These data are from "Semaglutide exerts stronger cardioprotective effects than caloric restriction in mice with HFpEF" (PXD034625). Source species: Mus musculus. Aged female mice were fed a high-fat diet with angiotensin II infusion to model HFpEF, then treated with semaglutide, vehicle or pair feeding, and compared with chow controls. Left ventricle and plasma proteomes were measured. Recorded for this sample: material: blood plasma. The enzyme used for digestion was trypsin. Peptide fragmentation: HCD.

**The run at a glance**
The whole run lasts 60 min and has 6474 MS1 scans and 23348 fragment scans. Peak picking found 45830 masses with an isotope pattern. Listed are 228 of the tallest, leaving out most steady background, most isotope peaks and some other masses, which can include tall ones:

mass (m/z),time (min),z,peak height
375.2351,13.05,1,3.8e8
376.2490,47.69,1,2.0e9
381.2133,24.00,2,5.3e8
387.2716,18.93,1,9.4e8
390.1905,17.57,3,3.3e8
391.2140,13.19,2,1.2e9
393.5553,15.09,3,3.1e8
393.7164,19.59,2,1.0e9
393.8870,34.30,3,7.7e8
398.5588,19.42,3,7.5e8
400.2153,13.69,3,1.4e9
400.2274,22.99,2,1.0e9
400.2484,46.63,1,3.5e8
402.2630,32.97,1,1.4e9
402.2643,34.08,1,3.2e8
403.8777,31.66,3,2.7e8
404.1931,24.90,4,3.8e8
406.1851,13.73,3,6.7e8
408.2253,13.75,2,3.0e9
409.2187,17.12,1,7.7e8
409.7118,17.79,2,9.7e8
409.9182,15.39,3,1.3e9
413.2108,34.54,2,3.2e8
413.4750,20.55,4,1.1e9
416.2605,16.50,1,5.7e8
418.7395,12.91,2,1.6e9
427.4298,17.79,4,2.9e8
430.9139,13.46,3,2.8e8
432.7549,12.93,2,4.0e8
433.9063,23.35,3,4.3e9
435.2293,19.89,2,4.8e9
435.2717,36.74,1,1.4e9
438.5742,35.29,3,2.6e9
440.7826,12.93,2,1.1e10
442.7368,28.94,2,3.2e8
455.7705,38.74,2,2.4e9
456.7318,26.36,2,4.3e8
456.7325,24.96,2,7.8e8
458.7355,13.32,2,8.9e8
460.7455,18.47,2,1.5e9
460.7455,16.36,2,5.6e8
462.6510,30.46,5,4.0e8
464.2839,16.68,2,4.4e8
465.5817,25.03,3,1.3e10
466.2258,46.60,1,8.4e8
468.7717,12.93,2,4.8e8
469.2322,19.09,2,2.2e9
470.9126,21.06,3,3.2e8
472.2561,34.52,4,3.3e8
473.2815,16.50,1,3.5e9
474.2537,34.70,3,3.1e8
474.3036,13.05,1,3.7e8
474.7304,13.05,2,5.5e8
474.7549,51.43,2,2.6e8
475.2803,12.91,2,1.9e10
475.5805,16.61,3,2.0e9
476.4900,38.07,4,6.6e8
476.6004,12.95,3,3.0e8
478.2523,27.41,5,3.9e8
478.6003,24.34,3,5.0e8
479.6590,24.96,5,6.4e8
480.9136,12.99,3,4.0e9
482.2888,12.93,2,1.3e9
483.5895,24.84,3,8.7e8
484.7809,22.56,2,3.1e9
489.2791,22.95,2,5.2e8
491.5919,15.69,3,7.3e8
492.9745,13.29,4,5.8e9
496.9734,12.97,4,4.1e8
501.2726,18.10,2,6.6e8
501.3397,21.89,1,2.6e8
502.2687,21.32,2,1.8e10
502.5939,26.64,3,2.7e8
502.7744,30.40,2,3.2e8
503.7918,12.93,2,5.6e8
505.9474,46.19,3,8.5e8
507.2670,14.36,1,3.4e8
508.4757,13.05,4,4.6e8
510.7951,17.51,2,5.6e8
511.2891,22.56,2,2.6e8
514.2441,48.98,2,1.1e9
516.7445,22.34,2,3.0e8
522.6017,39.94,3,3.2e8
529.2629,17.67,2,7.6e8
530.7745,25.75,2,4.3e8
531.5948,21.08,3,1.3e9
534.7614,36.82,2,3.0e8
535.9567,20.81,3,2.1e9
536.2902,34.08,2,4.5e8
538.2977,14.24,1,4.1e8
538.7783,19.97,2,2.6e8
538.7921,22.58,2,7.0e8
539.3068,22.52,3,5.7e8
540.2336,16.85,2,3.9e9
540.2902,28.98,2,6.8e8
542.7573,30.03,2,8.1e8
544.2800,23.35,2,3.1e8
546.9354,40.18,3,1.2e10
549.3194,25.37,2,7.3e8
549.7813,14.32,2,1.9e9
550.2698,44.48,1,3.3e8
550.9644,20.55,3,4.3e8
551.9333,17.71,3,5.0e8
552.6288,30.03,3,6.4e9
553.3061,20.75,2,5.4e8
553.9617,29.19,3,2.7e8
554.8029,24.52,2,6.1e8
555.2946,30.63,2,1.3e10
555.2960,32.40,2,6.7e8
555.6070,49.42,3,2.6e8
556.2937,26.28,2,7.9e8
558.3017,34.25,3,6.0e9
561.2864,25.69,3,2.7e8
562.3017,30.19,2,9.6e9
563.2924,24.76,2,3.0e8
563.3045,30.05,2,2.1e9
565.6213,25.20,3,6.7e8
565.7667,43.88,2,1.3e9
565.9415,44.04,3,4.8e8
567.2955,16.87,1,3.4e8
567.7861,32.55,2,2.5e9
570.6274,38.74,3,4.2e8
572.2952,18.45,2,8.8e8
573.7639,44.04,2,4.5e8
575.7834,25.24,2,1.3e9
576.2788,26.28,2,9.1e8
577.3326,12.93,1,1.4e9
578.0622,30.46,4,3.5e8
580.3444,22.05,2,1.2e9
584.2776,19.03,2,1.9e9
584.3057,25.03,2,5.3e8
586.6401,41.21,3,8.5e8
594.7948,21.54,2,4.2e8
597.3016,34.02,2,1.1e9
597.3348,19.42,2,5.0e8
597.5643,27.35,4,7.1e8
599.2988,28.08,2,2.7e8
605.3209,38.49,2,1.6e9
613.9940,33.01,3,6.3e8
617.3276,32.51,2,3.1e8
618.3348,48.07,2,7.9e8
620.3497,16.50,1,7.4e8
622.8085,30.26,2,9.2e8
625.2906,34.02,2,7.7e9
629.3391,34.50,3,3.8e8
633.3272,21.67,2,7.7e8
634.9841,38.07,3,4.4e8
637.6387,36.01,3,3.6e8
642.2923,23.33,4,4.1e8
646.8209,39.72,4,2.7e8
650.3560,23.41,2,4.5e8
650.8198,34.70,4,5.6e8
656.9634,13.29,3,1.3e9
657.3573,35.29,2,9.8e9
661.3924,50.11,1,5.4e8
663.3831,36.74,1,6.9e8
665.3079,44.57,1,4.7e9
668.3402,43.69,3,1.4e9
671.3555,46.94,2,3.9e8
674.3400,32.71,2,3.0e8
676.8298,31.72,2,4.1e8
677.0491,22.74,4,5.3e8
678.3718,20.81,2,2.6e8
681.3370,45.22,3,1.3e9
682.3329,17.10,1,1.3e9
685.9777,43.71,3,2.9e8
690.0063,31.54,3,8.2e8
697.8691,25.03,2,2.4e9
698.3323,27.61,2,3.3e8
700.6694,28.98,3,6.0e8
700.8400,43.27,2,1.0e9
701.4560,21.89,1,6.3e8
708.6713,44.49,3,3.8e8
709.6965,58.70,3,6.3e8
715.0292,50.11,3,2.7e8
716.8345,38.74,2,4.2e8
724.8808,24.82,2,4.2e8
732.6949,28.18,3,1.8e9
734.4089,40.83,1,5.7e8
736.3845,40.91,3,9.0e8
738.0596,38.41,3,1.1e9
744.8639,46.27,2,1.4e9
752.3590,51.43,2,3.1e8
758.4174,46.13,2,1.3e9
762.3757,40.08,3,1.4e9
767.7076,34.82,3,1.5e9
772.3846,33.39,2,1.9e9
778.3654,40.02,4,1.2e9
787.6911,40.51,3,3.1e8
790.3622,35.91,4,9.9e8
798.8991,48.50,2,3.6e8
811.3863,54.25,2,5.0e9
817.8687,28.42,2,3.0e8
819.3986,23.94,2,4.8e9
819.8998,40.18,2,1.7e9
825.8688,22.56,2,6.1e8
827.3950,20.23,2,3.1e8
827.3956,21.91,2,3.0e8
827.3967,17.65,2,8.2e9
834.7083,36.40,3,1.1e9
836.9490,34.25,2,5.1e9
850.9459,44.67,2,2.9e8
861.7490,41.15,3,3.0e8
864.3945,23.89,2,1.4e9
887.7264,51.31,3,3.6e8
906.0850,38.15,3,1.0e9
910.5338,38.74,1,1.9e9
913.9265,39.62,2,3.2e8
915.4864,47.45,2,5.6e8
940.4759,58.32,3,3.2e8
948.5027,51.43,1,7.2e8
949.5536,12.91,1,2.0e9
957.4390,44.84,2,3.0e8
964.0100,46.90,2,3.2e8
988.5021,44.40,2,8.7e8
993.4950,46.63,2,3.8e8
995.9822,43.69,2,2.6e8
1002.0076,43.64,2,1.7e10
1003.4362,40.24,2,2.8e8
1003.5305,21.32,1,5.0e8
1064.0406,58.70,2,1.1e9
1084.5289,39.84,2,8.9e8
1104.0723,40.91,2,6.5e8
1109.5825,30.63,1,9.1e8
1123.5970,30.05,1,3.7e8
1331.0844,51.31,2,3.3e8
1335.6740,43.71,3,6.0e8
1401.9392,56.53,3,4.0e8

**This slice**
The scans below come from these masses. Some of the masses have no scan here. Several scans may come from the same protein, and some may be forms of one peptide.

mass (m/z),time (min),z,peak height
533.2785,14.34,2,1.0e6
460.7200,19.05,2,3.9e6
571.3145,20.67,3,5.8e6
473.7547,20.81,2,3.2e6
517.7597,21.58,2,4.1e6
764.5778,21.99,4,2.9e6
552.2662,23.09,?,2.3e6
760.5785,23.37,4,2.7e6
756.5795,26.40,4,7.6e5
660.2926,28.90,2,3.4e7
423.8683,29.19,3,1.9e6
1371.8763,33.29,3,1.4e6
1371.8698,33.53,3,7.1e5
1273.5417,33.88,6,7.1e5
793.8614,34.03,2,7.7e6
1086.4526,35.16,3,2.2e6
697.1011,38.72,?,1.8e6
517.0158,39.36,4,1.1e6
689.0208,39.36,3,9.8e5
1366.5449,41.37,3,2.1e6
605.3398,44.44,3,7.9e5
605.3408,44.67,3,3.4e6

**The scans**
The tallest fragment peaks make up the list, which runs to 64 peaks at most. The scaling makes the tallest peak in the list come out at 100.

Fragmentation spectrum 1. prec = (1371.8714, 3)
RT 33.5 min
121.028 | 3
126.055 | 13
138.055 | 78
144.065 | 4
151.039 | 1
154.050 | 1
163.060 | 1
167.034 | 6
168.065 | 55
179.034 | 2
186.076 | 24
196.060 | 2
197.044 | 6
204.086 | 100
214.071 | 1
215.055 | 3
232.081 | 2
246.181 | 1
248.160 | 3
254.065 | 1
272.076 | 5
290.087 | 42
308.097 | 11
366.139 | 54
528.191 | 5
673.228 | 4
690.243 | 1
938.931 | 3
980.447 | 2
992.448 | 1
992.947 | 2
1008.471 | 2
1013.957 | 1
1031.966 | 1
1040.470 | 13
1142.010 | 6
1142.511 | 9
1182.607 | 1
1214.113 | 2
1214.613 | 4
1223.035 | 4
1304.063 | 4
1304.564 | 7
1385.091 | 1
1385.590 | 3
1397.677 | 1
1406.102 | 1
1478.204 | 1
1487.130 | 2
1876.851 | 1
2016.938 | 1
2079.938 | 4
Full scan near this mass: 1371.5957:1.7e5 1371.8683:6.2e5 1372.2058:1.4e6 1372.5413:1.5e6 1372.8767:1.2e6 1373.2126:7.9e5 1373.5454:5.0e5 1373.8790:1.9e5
Fragment assignments: none
Possible identities: unassigned

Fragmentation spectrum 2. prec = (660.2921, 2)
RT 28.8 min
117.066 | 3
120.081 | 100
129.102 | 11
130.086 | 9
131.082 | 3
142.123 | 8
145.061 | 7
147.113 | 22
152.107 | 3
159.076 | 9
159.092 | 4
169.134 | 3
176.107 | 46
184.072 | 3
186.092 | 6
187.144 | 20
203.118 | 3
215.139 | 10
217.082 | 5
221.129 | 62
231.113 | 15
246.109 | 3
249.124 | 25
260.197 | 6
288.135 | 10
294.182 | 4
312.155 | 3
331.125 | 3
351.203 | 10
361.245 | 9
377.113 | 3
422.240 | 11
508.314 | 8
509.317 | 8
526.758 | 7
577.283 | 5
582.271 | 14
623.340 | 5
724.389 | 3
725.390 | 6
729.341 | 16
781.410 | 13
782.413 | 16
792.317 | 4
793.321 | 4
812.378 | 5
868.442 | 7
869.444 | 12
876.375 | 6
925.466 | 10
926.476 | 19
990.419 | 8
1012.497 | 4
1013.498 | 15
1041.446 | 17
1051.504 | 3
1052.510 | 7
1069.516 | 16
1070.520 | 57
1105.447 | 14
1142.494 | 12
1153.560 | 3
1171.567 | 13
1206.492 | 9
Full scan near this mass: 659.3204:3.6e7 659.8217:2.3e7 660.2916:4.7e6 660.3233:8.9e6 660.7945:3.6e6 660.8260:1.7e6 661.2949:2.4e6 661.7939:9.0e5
Fragment assignments: {"120.08": "imm F", "129.10": "y1-18", "130.09": "y1-17", "147.11": "y1", "187.14": "a2", "215.14": "b2", "294.18": "y2", "312.16": "b3-18", "331.13": "TDN internal", "351.20": "y3", "377.11": "DNM[+15.9949] internal", "422.24": "y4", "582.27": "y5", "729.34": "y6", "812.38": "y7-64", "876.38": "y7", "990.42": "y8", "1041.45": "y9-64", "1105.45": "y9", "1142.49": "y10-64", "1206.49": "y10"}
Possible identities:
#1 ITDNM[+15.9949]FC[+57.0215]AGFK | 99%

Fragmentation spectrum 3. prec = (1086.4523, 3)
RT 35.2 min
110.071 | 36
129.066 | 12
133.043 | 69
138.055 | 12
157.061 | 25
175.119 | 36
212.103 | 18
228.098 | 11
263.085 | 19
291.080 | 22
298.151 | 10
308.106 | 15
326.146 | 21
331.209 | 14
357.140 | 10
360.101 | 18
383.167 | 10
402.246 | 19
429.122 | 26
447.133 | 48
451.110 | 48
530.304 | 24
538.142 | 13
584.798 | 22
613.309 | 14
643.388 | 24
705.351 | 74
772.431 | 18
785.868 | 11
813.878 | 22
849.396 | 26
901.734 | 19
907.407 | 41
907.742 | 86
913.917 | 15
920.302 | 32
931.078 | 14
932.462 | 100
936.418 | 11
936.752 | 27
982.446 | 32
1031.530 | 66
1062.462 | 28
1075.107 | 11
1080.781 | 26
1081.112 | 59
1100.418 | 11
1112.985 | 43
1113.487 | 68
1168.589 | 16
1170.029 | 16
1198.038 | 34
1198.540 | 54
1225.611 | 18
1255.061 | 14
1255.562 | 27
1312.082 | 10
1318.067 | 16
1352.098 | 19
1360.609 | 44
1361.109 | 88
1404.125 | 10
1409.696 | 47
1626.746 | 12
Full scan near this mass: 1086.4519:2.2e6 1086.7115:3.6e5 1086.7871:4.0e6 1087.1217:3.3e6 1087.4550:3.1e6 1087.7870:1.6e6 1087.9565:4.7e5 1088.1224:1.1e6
Fragment assignments: {"110.07": "imm H", "129.07": "AG internal", "133.04": "imm C(cam)", "175.12": "y1", "212.10": "PN internal", "263.09": "a2", "291.08": "b2", "308.11": "FC[+57.0215] internal", "326.15": "PNN internal", "331.21": "y3", "383.17": "PNNG internal", "402.25": "y4", "451.11": "b3", "530.30": "y5", "538.14": "b4", "584.80": "y10^2", "613.31": "y11^2", "643.39": "y6", "705.35": "y13^2", "772.43": "y7", "813.88": "y15^2", "849.40": "y16^2", "913.92": "y17^2", "920.30": "b8", "932.46": "y8", "936.42": "y26^3", "936.75": "y26^3+i", "982.45": "y18^2", "1031.53": "y9", "1062.46": "y19^2", "1080.78": "precursor-17^3", "1081.11": "precursor-17^3+i", "1112.99": "y20^2", "1113.49": "y20^2+i", "1168.59": "y10", "1198.04": "y22^2", "1198.54": "y22^2+i", "1225.61": "y11", "1255.06": "y23^2", "1255.56": "y23^2+i", "1312.08": "y24^2", "1352.10": "y25-17^2", "1360.61": "y25^2", "1361.11": "y25^2+i", "1404.13": "y26^2", "1409.70": "y13", "1626.75": "y15"}
Possible identities:
#1 C[+39.9949]FC[+57.0215]SPNNGLTC[+57.0215]HEAGC[+57.0215]PSGHVC[+57.0215]EIQAGVR | 75%
#2 another sequence or form | 25%

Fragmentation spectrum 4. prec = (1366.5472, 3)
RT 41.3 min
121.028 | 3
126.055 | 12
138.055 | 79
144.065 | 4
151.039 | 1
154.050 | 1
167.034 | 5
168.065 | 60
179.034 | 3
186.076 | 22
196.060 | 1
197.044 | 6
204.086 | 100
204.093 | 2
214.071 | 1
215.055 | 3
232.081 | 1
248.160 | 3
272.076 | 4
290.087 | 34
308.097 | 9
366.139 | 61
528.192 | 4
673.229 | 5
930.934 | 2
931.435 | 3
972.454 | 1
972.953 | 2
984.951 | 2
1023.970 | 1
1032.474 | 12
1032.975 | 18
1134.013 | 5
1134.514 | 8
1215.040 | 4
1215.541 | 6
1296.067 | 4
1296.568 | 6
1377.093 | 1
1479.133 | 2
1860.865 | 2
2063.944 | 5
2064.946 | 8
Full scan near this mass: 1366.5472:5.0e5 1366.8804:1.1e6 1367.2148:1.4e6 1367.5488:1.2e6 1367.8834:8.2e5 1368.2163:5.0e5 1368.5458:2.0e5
Fragment assignments: none
Possible identities: no reliable match

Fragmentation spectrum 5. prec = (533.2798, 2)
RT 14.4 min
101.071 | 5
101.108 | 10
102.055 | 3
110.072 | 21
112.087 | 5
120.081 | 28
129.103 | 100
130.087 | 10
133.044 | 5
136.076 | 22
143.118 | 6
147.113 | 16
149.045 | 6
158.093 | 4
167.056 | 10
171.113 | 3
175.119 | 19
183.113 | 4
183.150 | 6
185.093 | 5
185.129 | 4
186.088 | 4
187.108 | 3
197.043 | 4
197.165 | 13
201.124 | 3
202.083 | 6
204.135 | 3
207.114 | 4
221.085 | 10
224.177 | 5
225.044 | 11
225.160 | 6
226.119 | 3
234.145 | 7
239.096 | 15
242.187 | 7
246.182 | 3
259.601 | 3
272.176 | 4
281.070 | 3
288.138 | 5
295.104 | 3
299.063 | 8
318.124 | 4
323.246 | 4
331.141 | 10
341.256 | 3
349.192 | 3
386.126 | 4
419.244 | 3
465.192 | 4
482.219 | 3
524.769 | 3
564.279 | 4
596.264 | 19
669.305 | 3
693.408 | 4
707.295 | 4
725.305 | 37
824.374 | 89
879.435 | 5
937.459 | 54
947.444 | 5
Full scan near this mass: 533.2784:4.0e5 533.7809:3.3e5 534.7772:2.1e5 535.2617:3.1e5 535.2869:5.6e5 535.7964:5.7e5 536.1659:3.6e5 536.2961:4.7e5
Fragment assignments: {"101.11": "a1", "102.06": "imm E", "112.09": "imm R-17", "120.08": "imm F", "133.04": "imm C(cam)", "158.09": "y1-17", "175.12": "y1", "224.18": "b2-18", "225.16": "b2-17", "242.19": "b2", "318.12": "y2-17", "323.25": "b3-18", "341.26": "b3", "465.19": "y3-17", "482.22": "y3", "524.77": "precursor-17^2", "596.26": "y4", "707.30": "y5-18", "725.31": "y5", "824.37": "y6", "937.46": "y7"}
Possible identities:
#1 KLVENFC[+57.0215]R | 99%

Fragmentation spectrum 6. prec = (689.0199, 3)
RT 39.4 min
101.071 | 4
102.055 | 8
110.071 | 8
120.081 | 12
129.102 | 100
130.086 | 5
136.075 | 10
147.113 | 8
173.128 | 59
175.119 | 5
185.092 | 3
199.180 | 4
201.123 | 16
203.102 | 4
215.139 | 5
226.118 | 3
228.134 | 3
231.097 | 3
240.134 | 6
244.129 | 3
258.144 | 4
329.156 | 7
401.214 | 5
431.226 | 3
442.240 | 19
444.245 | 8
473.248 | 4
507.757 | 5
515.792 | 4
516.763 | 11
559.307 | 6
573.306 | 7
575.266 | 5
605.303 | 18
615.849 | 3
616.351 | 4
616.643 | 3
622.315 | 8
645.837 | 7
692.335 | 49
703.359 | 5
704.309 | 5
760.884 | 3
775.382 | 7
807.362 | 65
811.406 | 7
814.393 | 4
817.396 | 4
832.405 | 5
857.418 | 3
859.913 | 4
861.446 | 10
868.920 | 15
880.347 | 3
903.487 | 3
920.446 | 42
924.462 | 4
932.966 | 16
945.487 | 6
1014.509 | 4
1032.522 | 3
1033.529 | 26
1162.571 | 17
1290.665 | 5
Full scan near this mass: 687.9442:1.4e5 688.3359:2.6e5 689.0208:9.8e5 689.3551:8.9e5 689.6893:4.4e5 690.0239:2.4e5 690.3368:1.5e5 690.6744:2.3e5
Fragment assignments: {"102.06": "imm E", "136.08": "imm Y", "173.13": "a2", "175.12": "y1", "185.09": "TT-18 internal", "201.12": "b2", "203.10": "TT internal", "231.10": "TE internal", "240.13": "EK-18 internal", "244.13": "KD internal", "258.14": "EK internal", "329.16": "y3", "442.24": "y4", "444.25": "b4", "507.76": "b9-18^2", "516.76": "b9^2", "573.31": "b10^2", "605.30": "y5", "622.32": "y16^3", "645.84": "y11^2", "692.34": "y6", "760.88": "y13^2", "775.38": "b7", "807.36": "y7", "811.41": "y14^2", "859.91": "y15-18^2", "868.92": "y15^2", "920.45": "y8", "924.46": "y16-17^2", "932.97": "y16^2", "1014.51": "b9-18", "1032.52": "b9", "1033.53": "y9", "1162.57": "y10", "1290.67": "y11"}
Possible identities:
#1 SLKDTTEKELLDSYID[-18.0106]GR | 85%
#2 another sequence or form | 15%

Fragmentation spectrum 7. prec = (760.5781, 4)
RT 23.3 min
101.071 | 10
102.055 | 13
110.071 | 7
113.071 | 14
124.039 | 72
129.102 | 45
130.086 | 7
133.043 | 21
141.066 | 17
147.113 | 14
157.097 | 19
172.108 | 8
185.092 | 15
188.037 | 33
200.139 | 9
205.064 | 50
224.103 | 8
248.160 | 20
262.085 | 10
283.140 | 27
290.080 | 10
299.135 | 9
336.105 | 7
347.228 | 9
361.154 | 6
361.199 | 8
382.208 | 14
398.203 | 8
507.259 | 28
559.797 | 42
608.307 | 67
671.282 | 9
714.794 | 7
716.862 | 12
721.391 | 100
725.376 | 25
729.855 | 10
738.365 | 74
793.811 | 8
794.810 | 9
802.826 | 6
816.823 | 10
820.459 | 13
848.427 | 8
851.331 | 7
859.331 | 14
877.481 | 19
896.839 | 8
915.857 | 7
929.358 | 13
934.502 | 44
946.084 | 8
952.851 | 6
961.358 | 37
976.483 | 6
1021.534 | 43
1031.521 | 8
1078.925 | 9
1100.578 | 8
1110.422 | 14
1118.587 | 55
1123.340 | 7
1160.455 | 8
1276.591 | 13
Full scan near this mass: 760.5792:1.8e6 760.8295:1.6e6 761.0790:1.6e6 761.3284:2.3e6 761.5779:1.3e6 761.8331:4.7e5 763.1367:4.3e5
Fragment assignments: {"101.07": "imm Q", "102.06": "imm E", "110.07": "imm H", "129.10": "y1-18", "130.09": "y1-17", "133.04": "imm C(cam)", "141.07": "b2-64", "147.11": "y1", "157.10": "GV internal", "185.09": "PS internal", "205.06": "b2", "248.16": "y2", "262.09": "TC[+57.0215] internal", "283.14": "PGQ internal", "290.08": "C[+57.0215]E internal", "299.14": "PSGG internal", "336.11": "b3", "347.23": "y3", "361.15": "TC[+57.0215]V internal", "361.20": "y6^2", "382.21": "PGQV internal", "398.20": "PSGGV internal", "507.26": "y4", "559.80": "y11^2", "608.31": "y5", "671.28": "PGQVC[+57.0215]E internal", "721.39": "y6", "816.82": "b14^2", "820.46": "y7", "877.48": "y8", "896.84": "b15^2", "934.50": "y9", "952.85": "b16-17^2", "961.36": "b16^2", "1021.53": "y10", "1100.58": "y11-18", "1110.42": "b20^2", "1118.59": "y11", "1123.34": "b9"}
Possible identities:
#1 GM[+15.9949]MC[+57.0215]QDHSC[+57.0215]KPGQVC[+57.0215]EPSGGVLTC[+57.0215]VTK | 98%

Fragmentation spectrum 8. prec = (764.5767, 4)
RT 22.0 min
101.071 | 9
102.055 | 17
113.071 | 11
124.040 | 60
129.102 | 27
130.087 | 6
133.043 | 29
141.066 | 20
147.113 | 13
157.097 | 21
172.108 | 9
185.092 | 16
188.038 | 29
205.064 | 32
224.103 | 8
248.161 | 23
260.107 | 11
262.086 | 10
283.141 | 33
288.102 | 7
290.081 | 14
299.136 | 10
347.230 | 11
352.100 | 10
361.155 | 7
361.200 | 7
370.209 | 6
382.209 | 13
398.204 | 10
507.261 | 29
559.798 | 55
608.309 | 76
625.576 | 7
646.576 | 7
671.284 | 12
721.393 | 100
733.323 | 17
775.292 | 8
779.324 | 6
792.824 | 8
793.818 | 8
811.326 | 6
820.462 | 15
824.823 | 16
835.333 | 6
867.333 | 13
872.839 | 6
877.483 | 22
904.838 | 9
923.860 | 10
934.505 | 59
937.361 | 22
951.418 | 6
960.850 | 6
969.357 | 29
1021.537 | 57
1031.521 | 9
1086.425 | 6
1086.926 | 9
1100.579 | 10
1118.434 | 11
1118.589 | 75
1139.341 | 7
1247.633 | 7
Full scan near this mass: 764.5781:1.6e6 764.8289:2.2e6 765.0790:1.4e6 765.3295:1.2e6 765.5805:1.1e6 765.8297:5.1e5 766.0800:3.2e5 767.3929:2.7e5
Against scan 7, this peptide measures about 15.99 Da heavier. Recurring here: that scan's y6, y6^2, y7, y8, y9, y10, y11 and y11^2. Moved by the same mass, divided by the ion's charge: scan 7's b3 to 352.10, b9 to 1139.34, b14^2 to 824.82, b15^2 to 904.84, b16^2 to 969.36.
Fragment assignments: {"101.07": "imm Q", "102.06": "imm E", "129.10": "y1-18", "130.09": "y1-17", "133.04": "imm C(cam)", "141.07": "b2-64", "147.11": "y1", "157.10": "GV internal", "185.09": "PS internal", "205.06": "b2", "248.16": "y2", "260.11": "VC[+57.0215] internal", "262.09": "TC[+57.0215] internal", "283.14": "PGQ internal", "288.10": "b3-64", "290.08": "C[+57.0215]E internal", "299.14": "PSGG internal", "347.23": "y3", "352.10": "b3", "361.16": "TC[+57.0215]V internal", "361.20": "y6^2", "382.21": "PGQV internal", "398.20": "PSGGV internal", "507.26": "y4", "559.80": "y11^2", "608.31": "y5", "646.58": "b16^3", "671.28": "PGQVC[+57.0215]E internal", "721.39": "y6", "775.29": "b13^2", "820.46": "y7", "824.82": "b14^2", "877.48": "y8", "904.84": "b15^2", "934.51": "y9", "960.85": "b16-17^2", "969.36": "b16^2", "1021.54": "y10", "1100.58": "y11-18", "1118.59": "y11", "1139.34": "b9", "1247.63": "y12"}
Possible identities:
#1 GM[+15.9949]M[+15.9949]C[+57.0215]QDHSC[+57.0215]KPGQVC[+57.0215]EPSGGVLTC[+57.0215]VTK | 99%

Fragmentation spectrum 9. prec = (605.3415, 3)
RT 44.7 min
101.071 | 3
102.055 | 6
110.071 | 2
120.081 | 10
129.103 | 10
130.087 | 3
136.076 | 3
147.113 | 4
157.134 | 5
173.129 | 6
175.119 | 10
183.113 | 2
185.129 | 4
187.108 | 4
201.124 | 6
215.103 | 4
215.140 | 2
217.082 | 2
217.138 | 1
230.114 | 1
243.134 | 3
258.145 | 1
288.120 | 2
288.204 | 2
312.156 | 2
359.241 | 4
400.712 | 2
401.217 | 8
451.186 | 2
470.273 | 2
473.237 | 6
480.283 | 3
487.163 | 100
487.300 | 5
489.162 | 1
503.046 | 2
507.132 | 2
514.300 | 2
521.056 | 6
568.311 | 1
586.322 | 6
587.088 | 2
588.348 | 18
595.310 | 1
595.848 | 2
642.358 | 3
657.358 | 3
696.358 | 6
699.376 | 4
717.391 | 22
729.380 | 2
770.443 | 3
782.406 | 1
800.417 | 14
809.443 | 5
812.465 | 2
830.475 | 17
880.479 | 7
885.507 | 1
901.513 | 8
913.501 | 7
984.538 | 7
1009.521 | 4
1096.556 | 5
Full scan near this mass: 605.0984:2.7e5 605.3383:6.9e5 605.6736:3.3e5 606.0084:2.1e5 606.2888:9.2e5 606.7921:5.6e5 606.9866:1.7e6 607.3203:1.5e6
Fragment assignments: {"101.07": "imm Q", "102.06": "imm E", "175.12": "y1", "187.11": "a2", "215.10": "b2", "288.20": "y2", "359.24": "y3", "400.71": "b8^2", "470.27": "y4-17", "487.30": "y4", "588.35": "y5", "699.38": "y6-18", "717.39": "y6", "729.38": "b7", "782.41": "b8-18", "800.42": "b8", "812.47": "y7-18", "830.48": "y7", "885.51": "a9", "901.51": "y8", "913.50": "b9", "984.54": "b10"}
Possible identities:
#1 DVLKESGALALETQALR | 99%

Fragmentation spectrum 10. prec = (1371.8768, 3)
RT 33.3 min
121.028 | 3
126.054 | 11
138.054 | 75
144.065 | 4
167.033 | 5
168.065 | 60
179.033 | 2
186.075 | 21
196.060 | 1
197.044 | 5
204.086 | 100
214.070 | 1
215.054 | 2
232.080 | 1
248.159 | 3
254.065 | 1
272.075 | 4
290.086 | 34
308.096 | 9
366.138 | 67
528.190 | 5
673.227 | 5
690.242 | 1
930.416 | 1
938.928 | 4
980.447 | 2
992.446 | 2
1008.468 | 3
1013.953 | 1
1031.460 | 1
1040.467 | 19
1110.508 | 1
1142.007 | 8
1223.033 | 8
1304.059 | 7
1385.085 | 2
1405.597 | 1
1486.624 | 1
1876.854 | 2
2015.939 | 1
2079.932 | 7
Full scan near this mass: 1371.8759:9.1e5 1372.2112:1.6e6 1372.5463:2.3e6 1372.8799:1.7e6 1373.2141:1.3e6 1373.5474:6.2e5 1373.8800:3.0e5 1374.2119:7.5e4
Fragment assignments: none
Possible identities: no confident match

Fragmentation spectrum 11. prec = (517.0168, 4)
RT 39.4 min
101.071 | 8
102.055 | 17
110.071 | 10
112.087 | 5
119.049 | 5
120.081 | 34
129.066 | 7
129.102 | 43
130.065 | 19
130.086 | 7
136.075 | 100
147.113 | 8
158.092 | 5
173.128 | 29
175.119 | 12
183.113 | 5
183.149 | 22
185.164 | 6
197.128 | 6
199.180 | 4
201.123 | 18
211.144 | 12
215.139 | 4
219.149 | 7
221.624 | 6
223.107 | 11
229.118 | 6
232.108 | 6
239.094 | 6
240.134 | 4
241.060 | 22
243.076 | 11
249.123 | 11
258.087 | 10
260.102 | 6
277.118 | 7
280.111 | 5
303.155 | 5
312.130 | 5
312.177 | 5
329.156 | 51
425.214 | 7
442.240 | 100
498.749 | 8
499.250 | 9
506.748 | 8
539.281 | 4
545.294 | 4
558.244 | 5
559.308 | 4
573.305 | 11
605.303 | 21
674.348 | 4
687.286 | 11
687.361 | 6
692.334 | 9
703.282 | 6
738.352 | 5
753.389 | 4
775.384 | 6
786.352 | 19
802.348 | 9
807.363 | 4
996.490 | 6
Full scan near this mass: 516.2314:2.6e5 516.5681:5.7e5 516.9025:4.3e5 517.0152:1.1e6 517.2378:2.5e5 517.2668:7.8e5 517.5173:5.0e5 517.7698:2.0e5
Same neutral mass as scan 6, in a different charge state and at about the same time. Recurring here: scan 6's b7, b10^2, y1, y3, y4, y5, y6 and y7.
Fragment assignments: {"102.06": "imm E", "112.09": "imm R-17", "136.08": "imm Y", "158.09": "y1-17", "173.13": "a2", "175.12": "y1", "183.11": "b2-18", "201.12": "b2", "221.62": "y4^2", "229.12": "LD internal", "303.16": "y5^2", "312.13": "y3-17", "329.16": "y3", "425.21": "y4-17", "442.24": "y4", "545.29": "b5", "573.31": "b10^2", "605.30": "y5", "687.36": "b12^2", "692.33": "y6", "775.38": "b7", "807.36": "y7"}
Possible identities:
#1 SLKDTTEKELLDSYID[-18.0106]GR | 85%
#2 another sequence or form | 15%

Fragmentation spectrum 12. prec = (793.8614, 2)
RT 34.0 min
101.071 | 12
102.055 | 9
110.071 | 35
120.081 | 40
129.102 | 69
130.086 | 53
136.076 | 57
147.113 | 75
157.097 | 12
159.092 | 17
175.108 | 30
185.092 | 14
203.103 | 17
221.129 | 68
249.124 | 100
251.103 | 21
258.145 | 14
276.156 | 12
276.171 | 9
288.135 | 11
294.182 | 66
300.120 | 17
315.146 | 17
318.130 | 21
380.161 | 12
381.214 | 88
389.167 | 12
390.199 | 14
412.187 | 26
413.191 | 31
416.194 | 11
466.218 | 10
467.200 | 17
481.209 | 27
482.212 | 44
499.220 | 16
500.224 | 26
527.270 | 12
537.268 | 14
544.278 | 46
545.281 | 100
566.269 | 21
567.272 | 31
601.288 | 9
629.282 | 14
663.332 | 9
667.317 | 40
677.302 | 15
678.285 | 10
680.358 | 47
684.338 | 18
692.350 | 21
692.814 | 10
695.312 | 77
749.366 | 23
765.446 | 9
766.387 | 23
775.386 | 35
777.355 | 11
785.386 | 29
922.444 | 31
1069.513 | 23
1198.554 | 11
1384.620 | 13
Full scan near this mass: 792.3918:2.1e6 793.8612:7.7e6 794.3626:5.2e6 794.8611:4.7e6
Fragment assignments: {"102.06": "imm E", "110.07": "imm H", "120.08": "imm F", "129.10": "y1-18", "130.09": "y1-17", "147.11": "y1", "175.11": "a2", "185.09": "b2-18", "203.10": "b2", "258.15": "y2-18", "276.16": "y2", "300.12": "b3-18", "318.13": "b3", "389.17": "b4", "390.20": "y3", "537.27": "y4", "684.34": "y5", "692.81": "y11^2", "785.39": "y6", "922.44": "y7", "1069.51": "y8", "1198.55": "y9", "1384.62": "y11"}
Possible identities:
#1 TTDAEFHTFFNEK | 99%

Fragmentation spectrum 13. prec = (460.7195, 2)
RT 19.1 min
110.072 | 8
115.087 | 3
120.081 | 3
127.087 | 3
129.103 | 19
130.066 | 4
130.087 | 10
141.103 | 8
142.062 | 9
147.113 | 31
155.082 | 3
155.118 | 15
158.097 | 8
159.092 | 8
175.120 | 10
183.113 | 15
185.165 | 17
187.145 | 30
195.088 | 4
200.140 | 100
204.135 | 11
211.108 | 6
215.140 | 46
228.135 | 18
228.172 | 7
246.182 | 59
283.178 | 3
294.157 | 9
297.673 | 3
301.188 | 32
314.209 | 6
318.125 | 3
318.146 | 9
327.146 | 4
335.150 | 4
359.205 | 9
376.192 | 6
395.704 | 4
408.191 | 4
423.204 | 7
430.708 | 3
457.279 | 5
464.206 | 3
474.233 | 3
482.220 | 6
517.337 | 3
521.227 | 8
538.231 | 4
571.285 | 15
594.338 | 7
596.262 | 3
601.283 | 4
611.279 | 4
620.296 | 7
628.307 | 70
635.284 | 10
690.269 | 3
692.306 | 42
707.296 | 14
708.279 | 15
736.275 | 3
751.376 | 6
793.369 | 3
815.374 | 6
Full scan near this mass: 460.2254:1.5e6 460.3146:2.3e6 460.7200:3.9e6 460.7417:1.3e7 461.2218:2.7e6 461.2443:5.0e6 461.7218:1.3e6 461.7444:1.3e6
Fragment assignments: {"120.08": "imm F", "175.12": "y1", "185.17": "a2", "314.21": "a3", "318.13": "y2-17", "335.15": "y2", "464.21": "y3-18", "482.22": "y3", "690.27": "y5-18", "708.28": "y5"}
Possible identities:
#1 LVEN[-17.0265]FC[+57.0215]R | 25%
#2 another sequence or form | 75%

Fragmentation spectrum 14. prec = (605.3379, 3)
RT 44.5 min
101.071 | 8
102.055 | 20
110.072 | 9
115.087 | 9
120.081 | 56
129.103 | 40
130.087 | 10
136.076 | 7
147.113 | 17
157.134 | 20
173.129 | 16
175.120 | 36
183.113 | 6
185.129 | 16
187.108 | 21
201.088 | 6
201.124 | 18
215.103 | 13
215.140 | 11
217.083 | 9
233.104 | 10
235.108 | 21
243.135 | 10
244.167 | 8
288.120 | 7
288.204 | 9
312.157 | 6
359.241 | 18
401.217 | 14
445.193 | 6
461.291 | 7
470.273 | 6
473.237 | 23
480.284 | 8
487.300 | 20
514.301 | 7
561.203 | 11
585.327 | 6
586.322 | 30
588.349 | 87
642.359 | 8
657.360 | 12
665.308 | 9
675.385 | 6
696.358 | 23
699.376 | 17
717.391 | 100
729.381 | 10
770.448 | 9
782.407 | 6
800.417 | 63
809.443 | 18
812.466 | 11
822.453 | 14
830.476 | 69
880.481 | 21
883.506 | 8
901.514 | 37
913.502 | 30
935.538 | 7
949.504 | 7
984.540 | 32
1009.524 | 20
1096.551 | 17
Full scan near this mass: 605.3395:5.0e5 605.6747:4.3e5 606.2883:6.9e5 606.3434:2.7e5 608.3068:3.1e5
The same precursor as scan 9 and at about the same time. Recurring here: that scan's y1, y2, y3, y4, y5, y6, y7 and y8.
Fragment assignments: {"101.07": "imm Q", "102.06": "imm E", "157.13": "AL-28 internal", "175.12": "y1", "185.13": "AL internal", "187.11": "a2", "215.10": "b2", "215.14": "LE-28 internal", "217.08": "ES internal", "243.14": "LE internal", "288.20": "y2", "359.24": "y3", "470.27": "y4-17", "487.30": "y4", "585.33": "b5", "588.35": "y5", "699.38": "y6-18", "717.39": "y6", "729.38": "b7", "782.41": "b8-18", "800.42": "b8", "812.47": "y7-18", "830.48": "y7", "883.51": "y8-18", "901.51": "y8", "913.50": "b9", "984.54": "b10"}
Possible identities:
#1 DVLKESGALALETQALR | 99%

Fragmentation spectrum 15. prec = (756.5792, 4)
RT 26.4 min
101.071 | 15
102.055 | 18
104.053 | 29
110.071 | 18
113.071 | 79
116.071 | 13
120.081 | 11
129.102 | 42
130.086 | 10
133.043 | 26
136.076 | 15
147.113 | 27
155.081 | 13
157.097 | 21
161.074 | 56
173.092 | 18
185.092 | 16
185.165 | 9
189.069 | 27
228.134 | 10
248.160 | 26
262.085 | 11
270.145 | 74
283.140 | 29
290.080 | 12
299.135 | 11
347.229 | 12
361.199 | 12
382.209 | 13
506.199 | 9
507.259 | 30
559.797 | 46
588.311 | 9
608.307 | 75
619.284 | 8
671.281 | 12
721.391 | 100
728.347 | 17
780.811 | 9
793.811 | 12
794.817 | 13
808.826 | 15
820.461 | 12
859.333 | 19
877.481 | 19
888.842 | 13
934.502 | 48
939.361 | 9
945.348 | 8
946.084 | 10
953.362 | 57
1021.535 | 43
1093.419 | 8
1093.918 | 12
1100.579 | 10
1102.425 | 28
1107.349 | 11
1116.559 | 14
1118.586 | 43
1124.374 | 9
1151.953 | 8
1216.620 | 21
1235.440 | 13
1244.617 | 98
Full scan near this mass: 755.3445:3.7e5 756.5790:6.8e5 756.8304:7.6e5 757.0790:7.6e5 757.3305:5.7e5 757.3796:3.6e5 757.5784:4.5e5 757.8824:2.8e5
Compared with scan 7, this peptide measures about 16.00 Da lighter. Shared peaks include scan 7's y6, y6^2, y7, y8, y9, y10, y11 and y11^2. Shifted by that mass, divided by the ion's charge: that scan's b2 to 189.07, b9 to 1107.35, b14^2 to 808.83, b15^2 to 888.84, b16^2 to 953.36.
Fragment assignments: {"101.07": "imm Q", "102.06": "imm E", "104.05": "imm M", "110.07": "imm H", "116.07": "y2-17^2", "129.10": "y1-18", "130.09": "y1-17", "133.04": "imm C(cam)", "147.11": "y1", "155.08": "PG internal", "157.10": "GV internal", "161.07": "a2", "185.09": "PS internal", "189.07": "b2", "228.13": "QV internal", "248.16": "y2", "262.09": "TC[+57.0215] internal", "283.14": "PGQ internal", "290.08": "C[+57.0215]E internal", "299.14": "PSGG internal", "347.23": "y3", "361.20": "y6^2", "382.21": "PGQV internal", "507.26": "y4", "559.80": "y11^2", "608.31": "y5", "671.28": "PGQVC[+57.0215]E internal", "721.39": "y6", "808.83": "b14^2", "820.46": "y7", "877.48": "y8", "888.84": "b15^2", "934.50": "y9", "953.36": "b16^2", "1021.54": "y10", "1093.42": "b20-18^2", "1093.92": "b20-17^2", "1100.58": "y11-18", "1102.43": "b20^2", "1107.35": "b9", "1118.59": "y11", "1151.95": "b21^2", "1235.44": "b10"}
Possible identities:
#1 GMMC[+57.0215]QDHSC[+57.0215]KPGQVC[+57.0215]EPSGGVLTC[+57.0215]VTK | 99%

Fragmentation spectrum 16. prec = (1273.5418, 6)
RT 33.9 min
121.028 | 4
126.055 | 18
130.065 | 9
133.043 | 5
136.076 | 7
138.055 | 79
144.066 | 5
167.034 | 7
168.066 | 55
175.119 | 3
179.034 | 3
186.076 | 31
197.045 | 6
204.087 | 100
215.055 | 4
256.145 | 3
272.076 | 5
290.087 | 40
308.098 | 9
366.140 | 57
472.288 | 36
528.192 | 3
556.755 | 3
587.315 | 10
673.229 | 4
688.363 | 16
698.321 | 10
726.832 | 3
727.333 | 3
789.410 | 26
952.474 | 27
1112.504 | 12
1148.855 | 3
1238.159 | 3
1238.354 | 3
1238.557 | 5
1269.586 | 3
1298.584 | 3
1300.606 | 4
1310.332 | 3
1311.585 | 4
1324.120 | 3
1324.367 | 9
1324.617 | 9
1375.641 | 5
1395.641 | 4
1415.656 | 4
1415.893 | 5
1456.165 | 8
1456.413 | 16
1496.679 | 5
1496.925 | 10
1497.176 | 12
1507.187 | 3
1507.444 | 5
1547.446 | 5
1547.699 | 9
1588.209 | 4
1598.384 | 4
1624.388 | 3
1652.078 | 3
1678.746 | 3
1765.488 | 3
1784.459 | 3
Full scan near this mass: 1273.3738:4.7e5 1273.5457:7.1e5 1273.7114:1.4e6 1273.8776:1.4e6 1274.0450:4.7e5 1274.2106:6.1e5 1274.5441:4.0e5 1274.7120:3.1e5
Fragment assignments: none
Possible identities: unidentified

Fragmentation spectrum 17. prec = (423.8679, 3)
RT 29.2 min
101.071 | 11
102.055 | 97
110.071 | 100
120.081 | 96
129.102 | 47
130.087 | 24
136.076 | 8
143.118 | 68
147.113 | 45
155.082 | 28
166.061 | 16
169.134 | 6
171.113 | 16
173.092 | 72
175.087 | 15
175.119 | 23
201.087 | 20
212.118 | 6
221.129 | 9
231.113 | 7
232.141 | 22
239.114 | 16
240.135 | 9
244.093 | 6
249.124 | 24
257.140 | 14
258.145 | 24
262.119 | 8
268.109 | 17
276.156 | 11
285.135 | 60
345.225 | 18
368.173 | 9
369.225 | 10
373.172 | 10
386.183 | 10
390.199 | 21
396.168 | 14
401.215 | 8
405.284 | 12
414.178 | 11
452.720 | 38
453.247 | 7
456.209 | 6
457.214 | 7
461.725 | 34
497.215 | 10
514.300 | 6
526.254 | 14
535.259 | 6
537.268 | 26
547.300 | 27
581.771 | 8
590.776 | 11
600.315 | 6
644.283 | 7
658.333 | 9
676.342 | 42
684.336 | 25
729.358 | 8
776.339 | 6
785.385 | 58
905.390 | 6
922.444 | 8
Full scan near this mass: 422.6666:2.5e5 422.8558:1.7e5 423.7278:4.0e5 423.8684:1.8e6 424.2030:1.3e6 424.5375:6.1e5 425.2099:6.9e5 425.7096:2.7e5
Compared with scan 12, the neutral mass is about 317.13 Da lighter. Recurring here: that scan's y1, y2, y3, y4, y5, y6 and y7.
Fragment assignments: {"102.06": "imm E", "110.07": "imm H", "120.08": "imm F", "129.10": "y1-18", "130.09": "y1-17", "147.11": "y1", "173.09": "a2", "201.09": "b2", "221.13": "TF-28 internal", "231.11": "TF-18 internal", "239.11": "HT internal", "244.09": "NE internal", "249.12": "TF internal", "257.14": "FH-28 internal", "258.15": "y2-18", "262.12": "FN internal", "276.16": "y2", "285.14": "FH internal", "368.17": "FHT-18 internal", "373.17": "y3-17", "386.18": "FHT internal", "390.20": "y3", "396.17": "EFH-18 internal", "414.18": "EFH internal", "452.72": "y7-18^2", "461.73": "y7^2", "526.25": "y8-18^2", "535.26": "y8^2", "537.27": "y4", "590.78": "y9-18^2", "684.34": "y5", "785.39": "y6", "922.44": "y7"}
Possible identities:
#1 AEFHTFFNEK | 99%

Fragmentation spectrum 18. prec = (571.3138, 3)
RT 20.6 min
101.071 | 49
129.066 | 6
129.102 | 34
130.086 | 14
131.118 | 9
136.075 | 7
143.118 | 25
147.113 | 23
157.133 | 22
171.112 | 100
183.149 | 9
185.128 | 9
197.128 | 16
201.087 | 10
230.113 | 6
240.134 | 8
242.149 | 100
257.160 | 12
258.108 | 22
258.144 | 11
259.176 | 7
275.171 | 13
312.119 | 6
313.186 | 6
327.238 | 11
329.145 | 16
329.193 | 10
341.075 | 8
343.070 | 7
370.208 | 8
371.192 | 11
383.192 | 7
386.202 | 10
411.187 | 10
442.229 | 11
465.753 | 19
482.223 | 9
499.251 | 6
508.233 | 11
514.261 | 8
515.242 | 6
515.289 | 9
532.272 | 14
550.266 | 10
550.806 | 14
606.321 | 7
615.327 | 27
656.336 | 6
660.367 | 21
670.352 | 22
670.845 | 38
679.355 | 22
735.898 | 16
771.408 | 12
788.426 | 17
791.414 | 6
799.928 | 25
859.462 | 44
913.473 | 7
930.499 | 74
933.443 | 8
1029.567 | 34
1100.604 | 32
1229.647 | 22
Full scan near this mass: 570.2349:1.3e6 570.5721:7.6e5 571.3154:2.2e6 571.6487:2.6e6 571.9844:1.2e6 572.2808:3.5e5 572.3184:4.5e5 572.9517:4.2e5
Fragment assignments: {"101.07": "imm Q", "129.07": "GA internal", "129.10": "y1-18", "130.09": "y1-17", "143.12": "a2", "147.11": "y1", "157.13": "AL-28 internal", "171.11": "b2", "185.13": "AL internal", "201.09": "EA internal", "230.11": "QE-28 internal", "242.15": "b3", "257.16": "y2-18", "258.11": "QE internal", "258.14": "y2-17", "275.17": "y2", "313.19": "ALQ internal", "329.15": "QEA internal", "370.21": "GALQ internal", "371.19": "LQE internal", "386.20": "y3-18", "442.23": "ALQE internal", "465.75": "y8^2", "514.26": "y4-18", "515.24": "y4-17", "515.29": "y9^2", "532.27": "y4", "550.81": "y10^2", "606.32": "y11-18^2", "615.33": "y11^2", "660.37": "y5", "670.35": "y12-18^2", "670.85": "y12-17^2", "679.36": "y12^2", "735.90": "y13^2", "788.43": "y6", "791.41": "y15-17^2", "799.93": "y15^2", "859.46": "y7", "913.47": "y8-17", "930.50": "y8", "1029.57": "y9", "1100.60": "y10", "1229.65": "y11"}
Possible identities:
#1 LGALQEAVAAQKQEQK | 99%

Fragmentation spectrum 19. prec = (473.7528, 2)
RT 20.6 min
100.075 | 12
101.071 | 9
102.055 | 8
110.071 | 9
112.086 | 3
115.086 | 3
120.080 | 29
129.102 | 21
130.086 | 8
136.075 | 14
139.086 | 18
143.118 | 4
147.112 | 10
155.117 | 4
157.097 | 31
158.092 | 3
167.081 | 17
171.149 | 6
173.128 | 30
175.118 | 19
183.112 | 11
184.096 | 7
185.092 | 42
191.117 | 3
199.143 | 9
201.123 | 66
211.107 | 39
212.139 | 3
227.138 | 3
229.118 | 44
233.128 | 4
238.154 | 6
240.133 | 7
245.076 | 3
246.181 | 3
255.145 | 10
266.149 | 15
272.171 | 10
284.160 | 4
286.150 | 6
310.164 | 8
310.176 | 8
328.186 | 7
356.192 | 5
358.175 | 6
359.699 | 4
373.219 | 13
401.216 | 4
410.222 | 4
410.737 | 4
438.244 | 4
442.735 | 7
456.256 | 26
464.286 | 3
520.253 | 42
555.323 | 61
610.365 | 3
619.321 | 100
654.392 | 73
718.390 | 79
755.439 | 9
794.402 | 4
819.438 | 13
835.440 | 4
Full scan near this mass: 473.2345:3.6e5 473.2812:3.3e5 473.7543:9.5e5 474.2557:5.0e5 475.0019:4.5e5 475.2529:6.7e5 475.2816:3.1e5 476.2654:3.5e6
Fragment assignments: {"100.08": "a1", "112.09": "imm R-17", "158.09": "y1-17", "171.15": "VV-28 internal", "175.12": "y1", "199.14": "VV internal", "201.12": "a2", "211.11": "b2-18", "229.12": "b2", "255.15": "y2-17", "272.17": "y2", "310.16": "y5^2", "310.18": "b3-18", "328.19": "b3", "356.19": "y3-17", "359.70": "y6^2", "373.22": "y3", "401.22": "y7-18^2", "410.22": "y7^2", "456.26": "y4-64", "520.25": "y4", "555.32": "y5-64", "619.32": "y5", "654.39": "y6-64", "718.39": "y6", "755.44": "y7-64", "819.44": "y7"}
Possible identities:
#1 [+26.0157]-TTVVM[+15.9949]TPR | 85%
#2 another sequence or form | 15%

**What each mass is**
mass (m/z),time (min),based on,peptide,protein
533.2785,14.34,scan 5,KLVENFC[+57.0215]R,F2
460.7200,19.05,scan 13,LVEN[-17.0265]FC[+57.0215]R (only a guess),"F2, if the peptide is right"
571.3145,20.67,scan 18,LGALQEAVAAQKQEQK,Clec4f
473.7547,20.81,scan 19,[+26.0157]-TTVVM[+15.9949]TPR,F2
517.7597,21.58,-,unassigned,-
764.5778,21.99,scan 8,GM[+15.9949]M[+15.9949]C[+57.0215]QDHSC[+57.0215]KPGQVC[+57.0215]EPSGGVLTC[+57.0215]VTK,Fcgbp
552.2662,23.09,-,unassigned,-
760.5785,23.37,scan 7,GM[+15.9949]MC[+57.0215]QDHSC[+57.0215]KPGQVC[+57.0215]EPSGGVLTC[+57.0215]VTK,Fcgbp
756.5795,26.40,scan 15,GMMC[+57.0215]QDHSC[+57.0215]KPGQVC[+57.0215]EPSGGVLTC[+57.0215]VTK,Fcgbp
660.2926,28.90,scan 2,ITDNM[+15.9949]FC[+57.0215]AGFK,F2
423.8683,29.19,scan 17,AEFHTFFNEK,F2
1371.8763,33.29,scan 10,unassigned,-
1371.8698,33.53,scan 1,unassigned,-
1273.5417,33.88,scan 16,unassigned,-
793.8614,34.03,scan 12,TTDAEFHTFFNEK,F2
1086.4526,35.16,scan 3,C[+39.9949]FC[+57.0215]SPNNGLTC[+57.0215]HEAGC[+57.0215]PSGHVC[+57.0215]EIQAGVR (uncertain),"Fcgbp, if the peptide is right"
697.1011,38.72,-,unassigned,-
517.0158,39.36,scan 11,SLKDTTEKELLDSYID[-18.0106]GR,F2
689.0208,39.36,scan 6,SLKDTTEKELLDSYID[-18.0106]GR,F2
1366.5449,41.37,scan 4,unassigned,-
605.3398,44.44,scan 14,DVLKESGALALETQALR,Clec4f
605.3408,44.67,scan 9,DVLKESGALALETQALR,Clec4f

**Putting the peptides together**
- Scans 2, 5, 6, 11, 12, 17 and 19: 6 peptides of Prothrombin (F2, P19221). These scans cover residues 193-200, 258-265, 312-324, 343-360 and 541-551 of its 618 residues. Scan 13 may belong here too.
- Scans 9, 14 and 18: 2 peptides of C-type lectin domain family 4 member F (Clec4f, P70194). These scans cover residues 156-172 and 388-403 of its 548 residues.